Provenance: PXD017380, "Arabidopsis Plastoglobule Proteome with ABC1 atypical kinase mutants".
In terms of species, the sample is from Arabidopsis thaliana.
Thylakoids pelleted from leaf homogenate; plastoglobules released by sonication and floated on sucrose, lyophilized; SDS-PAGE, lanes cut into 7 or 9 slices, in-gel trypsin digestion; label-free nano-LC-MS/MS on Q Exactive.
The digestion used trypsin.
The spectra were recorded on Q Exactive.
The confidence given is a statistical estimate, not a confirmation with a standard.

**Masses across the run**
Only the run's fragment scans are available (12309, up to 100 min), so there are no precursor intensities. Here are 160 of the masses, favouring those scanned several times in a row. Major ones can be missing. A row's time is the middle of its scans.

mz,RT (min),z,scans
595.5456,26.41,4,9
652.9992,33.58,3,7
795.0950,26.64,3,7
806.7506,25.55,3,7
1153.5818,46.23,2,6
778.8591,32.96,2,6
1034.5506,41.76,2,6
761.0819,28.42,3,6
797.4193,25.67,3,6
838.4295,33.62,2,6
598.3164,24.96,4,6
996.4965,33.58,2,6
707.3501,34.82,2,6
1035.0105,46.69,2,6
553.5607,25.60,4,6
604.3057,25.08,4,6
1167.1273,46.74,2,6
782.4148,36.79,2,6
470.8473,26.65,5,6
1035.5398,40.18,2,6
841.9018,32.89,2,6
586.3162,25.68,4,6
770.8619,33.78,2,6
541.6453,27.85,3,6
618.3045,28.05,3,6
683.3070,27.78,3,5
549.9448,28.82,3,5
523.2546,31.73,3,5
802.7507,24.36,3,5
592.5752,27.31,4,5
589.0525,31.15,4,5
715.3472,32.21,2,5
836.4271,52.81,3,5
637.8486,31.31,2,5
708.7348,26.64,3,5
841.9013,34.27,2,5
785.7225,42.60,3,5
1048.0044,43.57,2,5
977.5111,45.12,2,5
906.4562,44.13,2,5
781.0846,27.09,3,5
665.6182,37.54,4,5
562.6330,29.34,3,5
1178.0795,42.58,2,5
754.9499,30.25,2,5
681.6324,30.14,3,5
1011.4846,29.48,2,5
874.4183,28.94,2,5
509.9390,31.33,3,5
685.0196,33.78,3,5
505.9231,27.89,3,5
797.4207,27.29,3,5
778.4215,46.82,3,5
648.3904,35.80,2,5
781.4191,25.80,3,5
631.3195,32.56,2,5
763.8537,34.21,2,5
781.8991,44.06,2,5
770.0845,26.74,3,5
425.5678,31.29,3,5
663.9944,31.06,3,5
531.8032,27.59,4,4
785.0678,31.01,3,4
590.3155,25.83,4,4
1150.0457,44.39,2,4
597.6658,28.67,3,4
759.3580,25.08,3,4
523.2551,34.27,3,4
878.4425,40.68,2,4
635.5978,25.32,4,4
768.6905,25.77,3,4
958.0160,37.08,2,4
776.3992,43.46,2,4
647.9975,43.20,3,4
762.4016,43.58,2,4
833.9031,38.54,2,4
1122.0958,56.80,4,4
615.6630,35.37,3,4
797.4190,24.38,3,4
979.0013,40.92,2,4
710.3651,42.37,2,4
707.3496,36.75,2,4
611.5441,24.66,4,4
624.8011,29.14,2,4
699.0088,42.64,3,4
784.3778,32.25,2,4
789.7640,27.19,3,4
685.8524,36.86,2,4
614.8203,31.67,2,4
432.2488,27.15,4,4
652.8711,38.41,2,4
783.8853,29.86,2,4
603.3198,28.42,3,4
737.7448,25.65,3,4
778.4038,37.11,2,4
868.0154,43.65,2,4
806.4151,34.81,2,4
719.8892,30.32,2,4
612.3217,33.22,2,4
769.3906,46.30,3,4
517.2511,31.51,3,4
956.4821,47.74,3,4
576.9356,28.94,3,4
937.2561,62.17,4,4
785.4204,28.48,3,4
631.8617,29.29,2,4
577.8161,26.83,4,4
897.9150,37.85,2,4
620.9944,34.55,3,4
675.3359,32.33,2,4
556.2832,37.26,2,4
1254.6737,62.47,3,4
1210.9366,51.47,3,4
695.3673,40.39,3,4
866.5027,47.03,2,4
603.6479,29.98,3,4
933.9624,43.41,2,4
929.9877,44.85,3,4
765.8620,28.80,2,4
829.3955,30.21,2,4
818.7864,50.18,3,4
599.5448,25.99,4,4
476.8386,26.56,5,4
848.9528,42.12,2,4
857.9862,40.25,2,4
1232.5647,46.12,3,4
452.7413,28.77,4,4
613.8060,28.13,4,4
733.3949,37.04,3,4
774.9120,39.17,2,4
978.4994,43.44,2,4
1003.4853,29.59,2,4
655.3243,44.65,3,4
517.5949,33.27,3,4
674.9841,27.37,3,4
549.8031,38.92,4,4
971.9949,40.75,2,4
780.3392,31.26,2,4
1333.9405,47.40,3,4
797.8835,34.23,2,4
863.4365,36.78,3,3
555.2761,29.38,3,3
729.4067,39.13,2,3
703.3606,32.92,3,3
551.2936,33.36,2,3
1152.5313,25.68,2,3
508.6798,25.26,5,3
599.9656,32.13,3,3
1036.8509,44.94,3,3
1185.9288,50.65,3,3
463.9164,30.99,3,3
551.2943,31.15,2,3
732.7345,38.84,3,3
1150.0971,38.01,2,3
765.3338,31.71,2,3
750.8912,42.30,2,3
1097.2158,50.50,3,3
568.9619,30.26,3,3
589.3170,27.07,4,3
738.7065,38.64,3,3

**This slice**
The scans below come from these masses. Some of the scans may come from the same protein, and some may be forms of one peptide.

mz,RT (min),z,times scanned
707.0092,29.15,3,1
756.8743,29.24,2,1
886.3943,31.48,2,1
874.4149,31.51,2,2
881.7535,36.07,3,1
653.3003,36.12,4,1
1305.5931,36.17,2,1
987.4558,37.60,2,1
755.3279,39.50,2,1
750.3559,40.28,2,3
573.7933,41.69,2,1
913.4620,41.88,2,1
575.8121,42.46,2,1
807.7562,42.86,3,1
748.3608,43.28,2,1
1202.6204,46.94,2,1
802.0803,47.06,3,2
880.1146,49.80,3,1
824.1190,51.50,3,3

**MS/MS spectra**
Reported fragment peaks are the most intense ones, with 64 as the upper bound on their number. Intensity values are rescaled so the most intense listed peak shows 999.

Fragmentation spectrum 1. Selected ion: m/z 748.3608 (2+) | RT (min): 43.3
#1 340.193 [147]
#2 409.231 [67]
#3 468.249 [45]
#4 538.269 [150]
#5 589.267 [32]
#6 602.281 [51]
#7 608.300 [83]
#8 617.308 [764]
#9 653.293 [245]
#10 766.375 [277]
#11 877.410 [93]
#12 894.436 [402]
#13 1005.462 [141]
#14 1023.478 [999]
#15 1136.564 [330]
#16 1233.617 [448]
Matched peaks: 538.269 is y4, 653.293 is y5 +D, 766.375 is y6 +L, 894.436 is y7 +Q, 1023.478 is y8 +E, 1136.564 is y9 +L, 1233.617 is y10 +P, 617.308 is y10 2+, 602.281 is b5, 877.410 is y7-NH3, 1005.462 is y8-H2O, 608.300 is y10-H2O 2+, 468.249 is int(PLEQ)
Potential peptides:
1. FDPLEQLDEFSR 0.99
Protein: a variant or close relative of Cytochrome b559 subunit alpha (psbE, P56779)

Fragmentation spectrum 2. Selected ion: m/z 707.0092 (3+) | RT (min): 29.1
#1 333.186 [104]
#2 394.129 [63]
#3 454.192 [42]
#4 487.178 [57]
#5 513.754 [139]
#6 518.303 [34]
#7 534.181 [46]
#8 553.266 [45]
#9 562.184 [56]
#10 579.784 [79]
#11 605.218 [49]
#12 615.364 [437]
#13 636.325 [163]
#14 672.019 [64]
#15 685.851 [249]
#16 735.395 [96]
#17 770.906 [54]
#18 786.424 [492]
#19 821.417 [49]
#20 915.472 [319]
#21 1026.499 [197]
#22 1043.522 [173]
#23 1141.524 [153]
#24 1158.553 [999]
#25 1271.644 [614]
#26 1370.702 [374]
Matched peaks: 333.186 is y3 +GTR, 518.303 is y4 +K(cam), 615.364 is y5 +P, 786.424 is y7 +GN, 915.472 is y8 +E, 1043.522 is y9 +Q, 1158.553 is y10 +D, 579.784 is y10 2+, 1271.644 is y11 +I, 636.325 is y11 2+, 1370.702 is y12 +V, 685.851 is y12 2+, 735.395 is y13 2+ +V, 770.906 is y14 2+ +A, 394.129 is b3 +YDD, 1026.499 is y9-NH3, 513.754 is y9-NH3 2+, 1141.524 is y10-NH3, 562.184 is b5-NH3
Potential peptides:
1. YDDNAAVVIDQEGNPK(cam)GTR 0.70
Protein: Large ribosomal subunit protein uL14c (rpl14, P56792), if the peptide is right

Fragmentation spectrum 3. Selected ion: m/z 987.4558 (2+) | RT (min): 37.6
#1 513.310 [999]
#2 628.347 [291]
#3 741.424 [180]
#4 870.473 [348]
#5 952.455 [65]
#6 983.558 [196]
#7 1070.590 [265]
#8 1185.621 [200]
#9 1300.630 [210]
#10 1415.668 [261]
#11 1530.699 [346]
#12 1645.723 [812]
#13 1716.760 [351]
Matched peaks: 513.310 is y4, 628.347 is y5 +D, 741.424 is y6 +I, 870.473 is y7 +E, 983.558 is y8 +L, 1070.590 is y9 +S, 1185.621 is y10 +D, 1300.630 is y11 +D, 1415.668 is y12 +D, 1530.699 is y13 +D, 1645.723 is y14 +D, 1716.760 is y15 +A
Potential peptides:
1. GSLADDDDDSLEIDPQLR 0.99
Protein: hypothetical protein (AT9943_LOCUS2847, A0A7G2DZ50)

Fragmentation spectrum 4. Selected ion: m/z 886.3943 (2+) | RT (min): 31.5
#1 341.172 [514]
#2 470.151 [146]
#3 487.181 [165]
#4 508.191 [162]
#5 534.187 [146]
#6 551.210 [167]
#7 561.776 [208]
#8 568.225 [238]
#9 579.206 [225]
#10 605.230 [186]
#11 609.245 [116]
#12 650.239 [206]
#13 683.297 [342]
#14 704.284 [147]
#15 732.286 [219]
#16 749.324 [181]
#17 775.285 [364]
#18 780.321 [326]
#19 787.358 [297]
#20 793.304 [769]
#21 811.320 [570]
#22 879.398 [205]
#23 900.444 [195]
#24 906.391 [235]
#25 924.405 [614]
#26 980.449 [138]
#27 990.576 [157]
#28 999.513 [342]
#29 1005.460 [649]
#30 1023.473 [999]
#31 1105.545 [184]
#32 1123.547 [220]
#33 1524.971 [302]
Matched peaks: 568.225 is y5, 811.320 is y7 +DQ, 924.405 is y8 +I, 1023.473 is y9 +V, 561.776 is y10 2+ +V, 579.206 is b5, 650.239 is b6 +A, 749.324 is b7 +V, 551.210 is y5-NH3, 793.304 is y7-H2O, 906.391 is y8-H2O, 1005.460 is y9-H2O, 732.286 is b7-NH3
Potential peptides:
1. YDDNAAVVIDQEGNPK with an aluminium ion in place of three protons (+23.958 Da); the site is not settled 0.40
Protein: Large ribosomal subunit protein uL14c (rpl14, P56792), if the peptide is right

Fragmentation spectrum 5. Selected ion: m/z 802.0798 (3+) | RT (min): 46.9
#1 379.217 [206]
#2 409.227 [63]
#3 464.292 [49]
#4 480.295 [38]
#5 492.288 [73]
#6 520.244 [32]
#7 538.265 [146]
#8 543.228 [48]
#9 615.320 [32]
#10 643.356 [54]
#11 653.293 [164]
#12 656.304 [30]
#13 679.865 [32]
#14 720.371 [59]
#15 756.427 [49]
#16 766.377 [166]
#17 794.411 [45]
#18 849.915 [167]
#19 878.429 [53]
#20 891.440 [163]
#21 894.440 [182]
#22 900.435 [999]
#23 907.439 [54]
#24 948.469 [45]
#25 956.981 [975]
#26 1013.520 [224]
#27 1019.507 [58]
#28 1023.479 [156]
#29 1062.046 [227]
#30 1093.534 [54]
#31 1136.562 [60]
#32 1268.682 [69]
Matched peaks: 409.227 is y3 +FSR, 538.265 is y4 +E, 653.293 is y5 +D, 766.377 is y6 +L, 894.440 is y7 +Q, 1023.479 is y8 +E, 1136.562 is y9 +L, 849.915 is y14 2+, 900.435 is y15 2+ +T, 956.981 is y16 2+ +I, 1013.520 is y17 2+ +L, 1062.046 is y18 2+ +P, 492.288 is b5, 1268.682 is b12, 891.440 is y15-H2O 2+, 948.469 is y16-NH3 2+, 464.292 is a5
Potential peptides:
1. (pyro)-QGIPLITGRFDSLEQLDEFSR 0.99
Protein: Cytochrome b559 subunit alpha (psbE, P56779)

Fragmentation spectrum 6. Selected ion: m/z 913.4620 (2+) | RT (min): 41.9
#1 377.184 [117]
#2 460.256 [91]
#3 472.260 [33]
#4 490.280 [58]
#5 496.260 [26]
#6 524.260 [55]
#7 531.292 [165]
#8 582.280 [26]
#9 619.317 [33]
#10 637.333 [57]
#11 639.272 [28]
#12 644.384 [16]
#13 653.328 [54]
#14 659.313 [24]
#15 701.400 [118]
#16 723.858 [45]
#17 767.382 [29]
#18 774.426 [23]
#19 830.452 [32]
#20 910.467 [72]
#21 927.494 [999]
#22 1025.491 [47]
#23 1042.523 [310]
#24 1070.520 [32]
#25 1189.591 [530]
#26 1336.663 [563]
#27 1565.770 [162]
Matched peaks: 460.256 is y4, 531.292 is y5 +A, 644.384 is y6 +I, 701.400 is y7 +G, 830.452 is y8 +E, 927.494 is y9 +P, 1042.523 is y10 +D, 1189.591 is y11 +F, 1336.663 is y12 +F, 1565.770 is y14 +TQ, 637.333 is b5, 910.467 is y9-NH3, 1025.491 is y10-NH3, 723.858 is y13-H2O 2+, 472.260 is b4-H2O, 767.382 is b6-NH3, 377.184 is int(FTQ)
Potential peptides:
1. IFTQFFDPEGIANAQK 0.99
Protein: hypothetical protein (AT9943_LOCUS2847, A0A7G2DZ50)

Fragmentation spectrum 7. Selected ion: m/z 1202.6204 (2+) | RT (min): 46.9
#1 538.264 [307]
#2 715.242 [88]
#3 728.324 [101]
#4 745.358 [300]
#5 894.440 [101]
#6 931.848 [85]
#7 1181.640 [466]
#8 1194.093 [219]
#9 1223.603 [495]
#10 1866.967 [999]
Matched peaks: 538.264 is y4, 894.440 is y7 +QLD, 1223.603 is y10 +SLE, 1181.640 is b11, 1866.967 is b17, 1194.093 is parent-NH3 2+
Potential peptides:
1. (pyro)-QGIPLITGRFDSLEQLDEFSR 0.60
Protein: Cytochrome b559 subunit alpha (psbE, P56779), if the peptide is right

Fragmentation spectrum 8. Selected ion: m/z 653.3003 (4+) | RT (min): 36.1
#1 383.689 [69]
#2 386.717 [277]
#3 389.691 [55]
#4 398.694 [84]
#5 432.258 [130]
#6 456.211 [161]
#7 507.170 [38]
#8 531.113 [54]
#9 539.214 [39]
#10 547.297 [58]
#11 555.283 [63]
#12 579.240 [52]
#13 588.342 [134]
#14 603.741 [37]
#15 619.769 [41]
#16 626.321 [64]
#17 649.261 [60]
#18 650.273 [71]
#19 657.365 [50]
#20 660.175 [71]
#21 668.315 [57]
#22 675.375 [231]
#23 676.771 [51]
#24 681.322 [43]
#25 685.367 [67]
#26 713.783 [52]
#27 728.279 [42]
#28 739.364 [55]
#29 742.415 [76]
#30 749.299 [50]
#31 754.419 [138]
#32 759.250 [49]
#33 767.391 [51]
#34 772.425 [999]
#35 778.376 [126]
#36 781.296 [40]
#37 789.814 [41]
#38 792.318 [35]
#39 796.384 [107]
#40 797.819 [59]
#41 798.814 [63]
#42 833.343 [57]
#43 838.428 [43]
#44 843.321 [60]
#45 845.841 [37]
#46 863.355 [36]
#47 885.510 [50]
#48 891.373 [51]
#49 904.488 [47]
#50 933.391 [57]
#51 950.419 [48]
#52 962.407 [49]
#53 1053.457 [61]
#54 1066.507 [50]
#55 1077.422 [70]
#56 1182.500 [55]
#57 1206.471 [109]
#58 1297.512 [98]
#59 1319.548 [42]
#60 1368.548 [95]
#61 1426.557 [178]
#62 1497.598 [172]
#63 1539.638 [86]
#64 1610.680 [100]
Matched peaks: 588.342 is y6, 675.375 is y7 +S, 772.425 is y8 +P, 386.717 is y8 2+, 885.510 is y9 +I, 1066.507 is b10, 676.771 is b12 2+ +FD(al), 798.814 is b14 2+ +ED, 863.355 is b15 2+ +E, 657.365 is y7-H2O, 754.419 is y8-H2O, 950.419 is b9-NH3, 789.814 is b14-H2O 2+, 456.211 is int(PSGVD), 555.283 is int(PSGVDV)
Potential peptides:
1. NNAGYPHNVVFDEDEIPSGVDVAK and an aluminium ion in place of three protons (+23.958 Da), position not fixed by the fragments 0.40
Protein: Plastocyanin major isoform, chloroplastic (DRT112, P42699), if the peptide is right

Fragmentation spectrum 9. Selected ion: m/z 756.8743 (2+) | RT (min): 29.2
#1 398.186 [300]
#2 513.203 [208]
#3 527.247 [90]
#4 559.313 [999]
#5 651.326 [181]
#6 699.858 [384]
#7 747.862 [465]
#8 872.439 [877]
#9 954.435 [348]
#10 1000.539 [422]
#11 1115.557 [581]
Matched peaks: 559.313 is y5, 872.439 is y8 +PTD, 1000.539 is y9 +K, 1115.557 is y10 +D, 651.326 is y11 2+ +W, 699.858 is y12 2+ +P, 398.186 is b3 +NPW, 513.203 is b4 +D, 954.435 is b8, 747.862 is parent-H2O 2+
Potential peptides:
1. NPWDKPTDPDSIK 0.99
Protein: NAD(P)H-quinone oxidoreductase subunit L, chloroplastic (ndhL, Q9CAC5)

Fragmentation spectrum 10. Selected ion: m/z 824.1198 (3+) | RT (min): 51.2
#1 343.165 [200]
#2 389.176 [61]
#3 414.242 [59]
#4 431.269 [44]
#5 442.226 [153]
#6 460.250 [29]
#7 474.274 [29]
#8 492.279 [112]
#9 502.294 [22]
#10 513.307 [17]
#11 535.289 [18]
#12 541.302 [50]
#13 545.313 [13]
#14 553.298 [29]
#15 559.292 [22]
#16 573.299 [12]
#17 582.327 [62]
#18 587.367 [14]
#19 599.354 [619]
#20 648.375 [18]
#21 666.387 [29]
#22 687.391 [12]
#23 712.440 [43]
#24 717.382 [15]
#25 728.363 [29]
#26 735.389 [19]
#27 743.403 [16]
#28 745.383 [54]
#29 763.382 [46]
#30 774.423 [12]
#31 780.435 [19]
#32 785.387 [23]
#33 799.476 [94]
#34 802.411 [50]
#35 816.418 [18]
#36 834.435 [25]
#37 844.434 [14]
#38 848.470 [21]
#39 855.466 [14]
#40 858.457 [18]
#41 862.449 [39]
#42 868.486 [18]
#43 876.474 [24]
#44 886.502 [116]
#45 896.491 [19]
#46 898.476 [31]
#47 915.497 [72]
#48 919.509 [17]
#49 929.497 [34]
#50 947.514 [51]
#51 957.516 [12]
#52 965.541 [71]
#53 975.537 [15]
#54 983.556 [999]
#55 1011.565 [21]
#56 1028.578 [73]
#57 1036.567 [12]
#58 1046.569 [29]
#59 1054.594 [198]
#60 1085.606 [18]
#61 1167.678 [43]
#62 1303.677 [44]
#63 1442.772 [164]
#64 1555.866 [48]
Matched peaks: 431.269 is y4, 502.294 is y5 +A, 599.354 is y6 +P, 712.440 is y7 +I, 799.476 is y8 +S, 886.502 is y9 +S, 983.556 is y10 +P, 492.279 is y10 2+, 1054.594 is y11 +A, 1167.678 is y12 +L, 1442.772 is y14 +GW(diox), 1555.866 is y15 +I, 965.541 is y19 2+, 343.165 is b3 +DLN, 442.226 is b4 +V, 541.302 is b5 +V, 745.383 is b7 +GF, 802.411 is b8 +G, 915.497 is b9 +L, 1028.578 is b10 +I, 1085.606 is b11 +G, 1303.677 is b12 +W(diox), 414.242 is y4-NH3, 582.327 is y6-NH3, 868.486 is y9-H2O, 1036.567 is y11-H2O, 728.363 is b7-NH3, 785.387 is b8-NH3, 898.476 is b9-NH3, 1011.565 is b10-NH3, 513.307 is a5, 774.423 is a8, 553.298 is int(PSSIPA)
Potential peptides:
1. DLNVVGFGLIGW(diox)LAPSSIPAINGK 0.90
Protein: Photosystem I subunit O (PSAO, Q949Q5)

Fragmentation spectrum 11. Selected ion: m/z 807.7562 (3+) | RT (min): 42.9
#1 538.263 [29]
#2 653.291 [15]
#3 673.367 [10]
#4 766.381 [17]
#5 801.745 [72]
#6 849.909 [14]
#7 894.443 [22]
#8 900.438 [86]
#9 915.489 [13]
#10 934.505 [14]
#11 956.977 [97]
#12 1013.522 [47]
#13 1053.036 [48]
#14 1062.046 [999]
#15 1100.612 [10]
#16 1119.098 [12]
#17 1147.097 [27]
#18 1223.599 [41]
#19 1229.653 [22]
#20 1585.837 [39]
Relative to scan 5, this peptide measures about 17.03 Da heavier. Shared peaks include scan 5's y5, y6, y7, y14 2+, y15 2+, y16 2+, y17 2+ and y18 2+.
Matched peaks: 538.263 is y4, 653.291 is y5 +D, 766.381 is y6 +L, 894.443 is y7 +Q, 1223.599 is y10 +SLE, 849.909 is y14 2+, 900.438 is y15 2+ +T, 956.977 is y16 2+ +I, 1013.522 is y17 2+ +L, 1062.046 is y18 2+ +P, 1147.097 is y20 2+ +GI, 1053.036 is y18-H2O 2+, 801.745 is parent-H2O 3+
Potential peptides:
1. QGIPLITGRFDSLEQLDEFSR 0.99
Protein: Cytochrome b559 subunit alpha (psbE, P56779)

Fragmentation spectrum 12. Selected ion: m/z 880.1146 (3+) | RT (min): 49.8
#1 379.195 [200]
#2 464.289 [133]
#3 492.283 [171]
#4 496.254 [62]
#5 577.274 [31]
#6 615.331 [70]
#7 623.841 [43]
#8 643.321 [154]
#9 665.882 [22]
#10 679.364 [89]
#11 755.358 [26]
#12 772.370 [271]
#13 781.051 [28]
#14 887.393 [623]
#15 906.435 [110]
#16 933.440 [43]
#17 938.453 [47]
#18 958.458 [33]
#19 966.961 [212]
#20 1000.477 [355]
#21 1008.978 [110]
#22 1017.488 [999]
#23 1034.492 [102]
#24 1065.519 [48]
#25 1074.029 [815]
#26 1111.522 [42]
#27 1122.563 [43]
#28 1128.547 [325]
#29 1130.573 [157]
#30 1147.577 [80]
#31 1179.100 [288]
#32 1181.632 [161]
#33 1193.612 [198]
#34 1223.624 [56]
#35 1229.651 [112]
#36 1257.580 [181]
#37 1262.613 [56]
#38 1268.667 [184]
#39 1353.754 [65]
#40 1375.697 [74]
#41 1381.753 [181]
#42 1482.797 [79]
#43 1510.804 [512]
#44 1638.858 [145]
Relative to scan 5, this peptide measures about 234.10 Da heavier. Shared peaks include scan 5's b5 and b12. Moved by the same mass: that scan's y3 to 643.321 (y5 here), y4 to 772.370 (y6 here), y5 to 887.393 (y7 here), y6 to 1000.477 (y8 here), y7 to 1128.547 (y9 here).
Matched peaks: 496.254 is y4, 643.321 is y5 +F, 772.370 is y6 +E, 887.393 is y7 +D, 1000.477 is y8 +L, 1128.547 is y9 +Q, 1257.580 is y10 +E, 938.453 is y15 2+, 966.961 is y16 2+ +G, 1017.488 is y17 2+ +T, 1074.029 is y18 2+ +I, 1130.573 is y19 2+ +L, 1179.100 is y20 2+ +P, 379.195 is b4, 492.283 is b5 +L, 1181.632 is b11, 1268.667 is b12 +S, 1381.753 is b13 +L, 1510.804 is b14 +E, 1638.858 is b15 +Q, 1193.612 is b21 2+, 1111.522 is y9-NH3, 958.458 is y16-NH3 2+, 1008.978 is y17-NH3 2+, 1065.519 is y18-NH3 2+, 464.289 is a5, 1353.754 is a13, 1482.797 is a14
Potential peptides:
1. (pyro)-QGIPLITGRFDSLEQLDEFSRSF 0.99
Protein: Cytochrome b559 subunit alpha (psbE, P56779)

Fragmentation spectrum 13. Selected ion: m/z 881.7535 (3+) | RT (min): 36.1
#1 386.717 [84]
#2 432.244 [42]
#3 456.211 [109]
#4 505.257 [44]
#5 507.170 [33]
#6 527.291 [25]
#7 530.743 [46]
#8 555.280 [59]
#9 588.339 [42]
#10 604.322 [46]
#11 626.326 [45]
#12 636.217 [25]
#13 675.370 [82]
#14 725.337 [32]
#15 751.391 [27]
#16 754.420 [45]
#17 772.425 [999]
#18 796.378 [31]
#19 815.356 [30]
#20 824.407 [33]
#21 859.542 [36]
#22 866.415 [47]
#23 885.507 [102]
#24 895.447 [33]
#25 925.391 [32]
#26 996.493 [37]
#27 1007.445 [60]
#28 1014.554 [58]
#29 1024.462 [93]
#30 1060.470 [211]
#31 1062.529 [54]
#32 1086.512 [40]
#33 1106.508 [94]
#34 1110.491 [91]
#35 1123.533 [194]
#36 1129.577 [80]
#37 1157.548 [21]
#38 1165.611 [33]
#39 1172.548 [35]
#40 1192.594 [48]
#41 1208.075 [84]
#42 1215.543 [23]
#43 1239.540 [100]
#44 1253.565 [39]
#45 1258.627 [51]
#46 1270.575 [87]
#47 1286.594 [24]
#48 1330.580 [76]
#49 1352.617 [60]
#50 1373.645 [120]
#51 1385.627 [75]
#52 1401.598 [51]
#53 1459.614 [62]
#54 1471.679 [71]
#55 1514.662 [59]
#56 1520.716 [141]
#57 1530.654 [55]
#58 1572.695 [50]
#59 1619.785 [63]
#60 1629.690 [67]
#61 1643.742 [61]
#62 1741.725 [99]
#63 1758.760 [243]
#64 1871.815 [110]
Matched peaks: 432.244 is y4, 588.339 is y6 +GV, 675.370 is y7 +S, 772.425 is y8 +P, 386.717 is y8 2+, 885.507 is y9 +I, 1014.554 is y10 +E, 1129.577 is y11 +D, 1258.627 is y12 +E, 1373.645 is y13 +D, 1520.716 is y14 +F, 1619.785 is y15 +V, 1062.529 is y19 2+, 1172.548 is y21 2+ +GY, 1208.075 is y22 2+ +A, 925.391 is b8, 1024.462 is b9 +V, 1123.533 is b10 +V, 1270.575 is b11 +F, 1385.627 is b12 +D, 1514.662 is b13 +E, 1629.690 is b14 +D, 815.356 is b14 2+, 1758.760 is b15 +E, 1871.815 is b16 +I, 1106.508 is b20 2+, 754.420 is y8-H2O, 1007.445 is b9-NH3, 1253.565 is b11-NH3, 1741.725 is b15-NH3, 456.211 is int(PSGVD), 505.257 is int(PH(cam)NV), 555.280 is int(PSGVDV), 604.322 is int(PH(cam)NVV), 751.391 is int(PH(cam)NVVF)
Potential peptides:
1. NNAGYPH(cam)NVVFDEDEIPSGVDVAK 0.70
Protein: Plastocyanin major isoform, chloroplastic (DRT112, P42699), if the peptide is right

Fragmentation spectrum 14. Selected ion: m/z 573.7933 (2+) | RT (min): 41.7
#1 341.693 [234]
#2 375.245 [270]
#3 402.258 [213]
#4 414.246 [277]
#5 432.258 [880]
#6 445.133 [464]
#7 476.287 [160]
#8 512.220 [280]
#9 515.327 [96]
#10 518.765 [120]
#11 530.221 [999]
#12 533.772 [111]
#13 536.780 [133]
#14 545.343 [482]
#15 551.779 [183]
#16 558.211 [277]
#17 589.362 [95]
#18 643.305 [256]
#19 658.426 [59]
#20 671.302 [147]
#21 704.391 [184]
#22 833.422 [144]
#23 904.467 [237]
Matched peaks: 476.287 is y4, 445.133 is b4, 558.211 is b5 +I, 671.302 is b6 +I, 530.221 is a5, 643.305 is a6
Potential peptides:
1. SFADIITSIR with an aluminium ion in place of three protons (+23.958 Da) (unlocalised) 0.40
Protein: Cytochrome b559 subunit alpha (psbE, P56779), if the peptide is right

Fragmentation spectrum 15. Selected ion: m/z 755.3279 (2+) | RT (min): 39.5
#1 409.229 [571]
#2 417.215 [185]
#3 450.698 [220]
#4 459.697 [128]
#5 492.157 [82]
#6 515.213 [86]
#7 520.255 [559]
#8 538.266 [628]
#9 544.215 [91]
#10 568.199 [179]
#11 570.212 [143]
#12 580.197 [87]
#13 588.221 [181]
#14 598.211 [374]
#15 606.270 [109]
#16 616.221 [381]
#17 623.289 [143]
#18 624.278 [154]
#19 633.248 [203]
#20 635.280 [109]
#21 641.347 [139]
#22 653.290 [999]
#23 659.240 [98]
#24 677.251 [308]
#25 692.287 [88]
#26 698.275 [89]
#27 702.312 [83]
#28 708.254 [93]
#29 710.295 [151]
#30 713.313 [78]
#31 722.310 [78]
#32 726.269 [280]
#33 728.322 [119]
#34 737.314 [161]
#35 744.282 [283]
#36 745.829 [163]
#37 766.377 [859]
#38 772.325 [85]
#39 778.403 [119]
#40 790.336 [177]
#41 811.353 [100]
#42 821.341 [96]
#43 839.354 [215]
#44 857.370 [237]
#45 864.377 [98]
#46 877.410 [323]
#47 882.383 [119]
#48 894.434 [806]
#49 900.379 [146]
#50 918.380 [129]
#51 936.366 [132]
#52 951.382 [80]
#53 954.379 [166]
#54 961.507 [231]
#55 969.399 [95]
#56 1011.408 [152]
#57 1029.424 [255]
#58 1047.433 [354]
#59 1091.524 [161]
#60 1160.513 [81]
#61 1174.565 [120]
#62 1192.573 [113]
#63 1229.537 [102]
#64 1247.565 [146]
Relative to scan 11, the neutral mass is about 911.61 Da lighter. Recurring here: scan 11's y4, y5, y6 and y7.
Matched peaks: 538.266 is y4, 653.290 is y5 +D, 766.377 is y6 +L, 894.434 is y7 +Q, 1047.433 is y8 +E(al), 1160.513 is y9 +L, 1247.565 is y10 +S, 624.278 is y10 2+, 616.221 is b5, 744.282 is b6 +Q, 857.370 is b7 +L, 520.255 is y4-H2O, 635.280 is y5-H2O, 877.410 is y7-NH3, 1029.424 is y8-H2O, 515.213 is y8-H2O 2+, 1229.537 is y10-H2O, 598.211 is b5-H2O, 726.269 is b6-H2O, 839.354 is b7-H2O, 954.379 is b8-H2O
Potential peptides:
1. FDSLEQLDEFSR, carrying an aluminium ion in place of three protons (+23.958 Da) at an undetermined site 0.90
Protein: Cytochrome b559 subunit alpha (psbE, P56779)

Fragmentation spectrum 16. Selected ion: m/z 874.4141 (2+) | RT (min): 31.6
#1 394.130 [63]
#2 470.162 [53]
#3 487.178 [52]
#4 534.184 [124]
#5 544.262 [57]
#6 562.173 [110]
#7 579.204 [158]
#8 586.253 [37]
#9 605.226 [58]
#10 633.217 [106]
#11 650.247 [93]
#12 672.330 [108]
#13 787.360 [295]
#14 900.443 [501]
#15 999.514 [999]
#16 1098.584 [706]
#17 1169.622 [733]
Matched peaks: 672.330 is y6, 787.360 is y7 +D, 900.443 is y8 +I, 999.514 is y9 +V, 1098.584 is y10 +V, 1169.622 is y11 +A, 394.130 is b3 +YDD, 579.204 is b5 +NA, 650.247 is b6 +A, 562.173 is b5-NH3, 633.217 is b6-NH3
Potential peptides:
1. YDDNAAVVIDQEGNPK 0.99
Protein: Large ribosomal subunit protein uL14c (rpl14, P56792)

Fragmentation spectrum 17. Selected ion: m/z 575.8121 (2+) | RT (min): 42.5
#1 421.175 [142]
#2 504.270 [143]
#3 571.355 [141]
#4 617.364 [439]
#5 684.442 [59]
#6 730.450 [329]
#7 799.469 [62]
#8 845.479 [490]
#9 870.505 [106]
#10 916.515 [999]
Matched peaks: 617.364 is y5, 730.450 is y6 +I, 845.479 is y7 +D, 916.515 is y8 +A, 421.175 is b4
Potential peptides:
1. SFADIITS(fo)IR 0.55
2. SFADIIT(fo)SIR 0.30
Protein: Cytochrome b559 subunit alpha (psbE, P56779)

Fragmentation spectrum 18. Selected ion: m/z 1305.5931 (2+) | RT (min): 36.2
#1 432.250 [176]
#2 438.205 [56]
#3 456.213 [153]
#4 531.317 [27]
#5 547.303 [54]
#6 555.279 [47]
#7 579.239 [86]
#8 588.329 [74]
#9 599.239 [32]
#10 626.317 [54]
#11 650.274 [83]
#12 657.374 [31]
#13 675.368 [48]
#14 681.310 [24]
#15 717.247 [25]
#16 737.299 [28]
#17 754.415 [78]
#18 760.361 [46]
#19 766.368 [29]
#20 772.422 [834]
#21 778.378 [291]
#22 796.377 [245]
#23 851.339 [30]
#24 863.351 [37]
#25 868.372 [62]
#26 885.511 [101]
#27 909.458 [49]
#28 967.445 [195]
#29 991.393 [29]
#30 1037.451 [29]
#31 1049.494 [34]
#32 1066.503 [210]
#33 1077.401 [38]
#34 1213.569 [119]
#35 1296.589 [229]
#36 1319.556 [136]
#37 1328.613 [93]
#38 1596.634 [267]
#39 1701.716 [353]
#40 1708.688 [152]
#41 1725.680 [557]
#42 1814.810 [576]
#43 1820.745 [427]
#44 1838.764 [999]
Matched peaks: 432.250 is y4, 531.317 is y5 +V, 588.329 is y6 +G, 675.368 is y7 +S, 772.422 is y8 +P, 885.511 is y9 +I, 868.372 is b8, 967.445 is b9 +V, 1066.503 is b10 +V, 1213.569 is b11 +F, 1328.613 is b12 +D, 1596.634 is b14 +E(al)D, 1725.680 is b15 +E, 863.351 is b15 2+, 1838.764 is b16 +I, 754.415 is y8-H2O, 737.299 is b7-NH3, 851.339 is b8-NH3, 1049.494 is b10-NH3, 1820.745 is b16-H2O, 1296.589 is parent-H2O 2+, 456.213 is int(PSGVD), 547.303 is int(PHNVV), 555.279 is int(PSGVDV)
Potential peptides:
1. NNAGYPHNVVFDEDEIPSGVDVAK with an aluminium ion in place of three protons (+23.958 Da); the site is not settled 0.90
Protein: Plastocyanin major isoform, chloroplastic (DRT112, P42699)

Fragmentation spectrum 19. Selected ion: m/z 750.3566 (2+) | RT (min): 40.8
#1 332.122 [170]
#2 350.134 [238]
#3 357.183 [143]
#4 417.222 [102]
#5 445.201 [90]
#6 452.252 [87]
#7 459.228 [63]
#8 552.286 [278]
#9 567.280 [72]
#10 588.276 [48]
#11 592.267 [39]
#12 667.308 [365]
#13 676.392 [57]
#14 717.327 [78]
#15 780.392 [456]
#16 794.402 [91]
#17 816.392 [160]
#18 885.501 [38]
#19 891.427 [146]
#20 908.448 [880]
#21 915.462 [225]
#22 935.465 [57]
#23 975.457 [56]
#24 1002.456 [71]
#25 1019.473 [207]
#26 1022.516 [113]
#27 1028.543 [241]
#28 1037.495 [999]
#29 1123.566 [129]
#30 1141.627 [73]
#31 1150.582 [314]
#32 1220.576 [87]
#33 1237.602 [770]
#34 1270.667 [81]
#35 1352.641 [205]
Relative to scan 15, this peptide measures about 9.94 Da lighter. Moved by the same mass: scan 15's y8 to 1037.495, y9 to 1150.582, y10 to 1237.602.
Matched peaks: 552.286 is y4, 667.308 is y5 +D, 780.392 is y6 +L, 908.448 is y7 +Q, 1037.495 is y8 +E, 1150.582 is y9 +L, 1237.602 is y10 +S, 1352.641 is y11 +D, 350.134 is b3 +FDS, 592.267 is b5 +LE, 891.427 is y7-NH3, 1019.473 is y8-H2O, 567.280 is y9-NH3 2+, 1220.576 is y10-NH3, 332.122 is b3-H2O, 445.201 is b4-H2O, 816.392 is b7-NH3
Potential peptides:
1. FDSLEQLDE(me)FSR 0.70
2. FDSLEQLDEFSR(me) 0.15
Protein: Cytochrome b559 subunit alpha (psbE, P56779)

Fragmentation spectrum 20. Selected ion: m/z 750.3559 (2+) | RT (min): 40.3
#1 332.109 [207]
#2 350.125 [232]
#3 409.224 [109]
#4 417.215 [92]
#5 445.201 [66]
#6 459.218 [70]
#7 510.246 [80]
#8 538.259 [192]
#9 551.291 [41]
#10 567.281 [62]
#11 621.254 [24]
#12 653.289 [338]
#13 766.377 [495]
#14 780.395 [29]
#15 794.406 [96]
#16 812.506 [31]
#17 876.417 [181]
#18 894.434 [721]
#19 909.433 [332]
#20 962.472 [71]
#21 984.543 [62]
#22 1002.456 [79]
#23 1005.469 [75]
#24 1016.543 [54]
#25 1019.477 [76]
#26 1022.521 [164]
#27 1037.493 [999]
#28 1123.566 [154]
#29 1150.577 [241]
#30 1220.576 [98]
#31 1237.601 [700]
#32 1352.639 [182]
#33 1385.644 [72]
Relative to scan 15, the neutral mass is about 9.94 Da lighter. Recurring here: scan 15's y4, y5, y6 and y7. Moved by the same mass: that scan's y8 to 1037.493, y9 to 1150.577, y10 to 1237.601.
Matched peaks: 409.224 is y3 +FSR, 538.259 is y4 +E, 653.289 is y5 +D, 766.377 is y6 +L, 894.434 is y7 +Q, 1037.493 is y8 +E(me), 1150.577 is y9 +L, 1237.601 is y10 +S, 1352.639 is y11 +D, 876.417 is y7-H2O, 1019.477 is y8-H2O, 510.246 is y8-H2O 2+, 567.281 is y9-NH3 2+, 1220.576 is y10-NH3
Potential peptides:
1. FDSLE(me)QLDEFSR 0.90
Protein: Cytochrome b559 subunit alpha (psbE, P56779)

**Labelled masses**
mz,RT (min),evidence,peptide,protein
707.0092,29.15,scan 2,YDDNAAVVIDQEGNPK(cam)GTR (uncertain),"rpl14, if the peptide is right"
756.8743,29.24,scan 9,NPWDKPTDPDSIK,ndhL
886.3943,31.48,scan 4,YDDNAAVVIDQEGNPK + an aluminium ion in place of three protons (+23.958 Da) (site open) (only a guess),"rpl14, if the peptide is right"
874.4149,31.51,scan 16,YDDNAAVVIDQEGNPK,rpl14
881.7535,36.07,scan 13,NNAGYPH(cam)NVVFDEDEIPSGVDVAK (uncertain),"DRT112, if the peptide is right"
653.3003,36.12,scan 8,NNAGYPHNVVFDEDEIPSGVDVAK with an aluminium ion in place of three protons (+23.958 Da); the site is not settled (only a guess),"DRT112, if the peptide is right"
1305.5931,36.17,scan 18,NNAGYPHNVVFDEDEIPSGVDVAK with an aluminium ion in place of three protons (+23.958 Da) (unlocalised),DRT112
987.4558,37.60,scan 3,GSLADDDDDSLEIDPQLR,hypothetical protein (A0A7G2DZ50)
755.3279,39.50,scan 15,"FDSLEQLDEFSR and an aluminium ion in place of three protons (+23.958 Da), position not fixed by the fragments",psbE
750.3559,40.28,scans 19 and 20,FDSLE(me)QLDEFSR,psbE
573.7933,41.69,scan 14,SFADIITSIR + an aluminium ion in place of three protons (+23.958 Da) (site open) (only a guess),"psbE, if the peptide is right"
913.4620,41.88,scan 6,IFTQFFDPEGIANAQK,hypothetical protein (A0A7G2DZ50)
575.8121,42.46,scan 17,SFADIITS(fo)IR (site uncertain),psbE
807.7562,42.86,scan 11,QGIPLITGRFDSLEQLDEFSR,psbE
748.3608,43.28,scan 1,FDPLEQLDEFSR,a variant or close relative of psbE
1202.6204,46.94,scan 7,(pyro)-QGIPLITGRFDSLEQLDEFSR (uncertain),"psbE, if the peptide is right"
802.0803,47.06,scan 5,(pyro)-QGIPLITGRFDSLEQLDEFSR,psbE
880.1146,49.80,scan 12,(pyro)-QGIPLITGRFDSLEQLDEFSRSF,psbE
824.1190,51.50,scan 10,DLNVVGFGLIGW(diox)LAPSSIPAINGK,PSAO

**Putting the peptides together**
- Scans 1, 5, 11, 12, 15, 17, 19 and 20: 5 peptides of Cytochrome b559 subunit alpha (psbE, P56779) or of its close relatives. Scans 7 and 14 may belong here too.
- Scans 3 and 6: 2 peptides of hypothetical protein (AT9943_LOCUS2847, A0A7G2DZ50). These scans cover residues 51-68 and 109-124 of its 481 residues.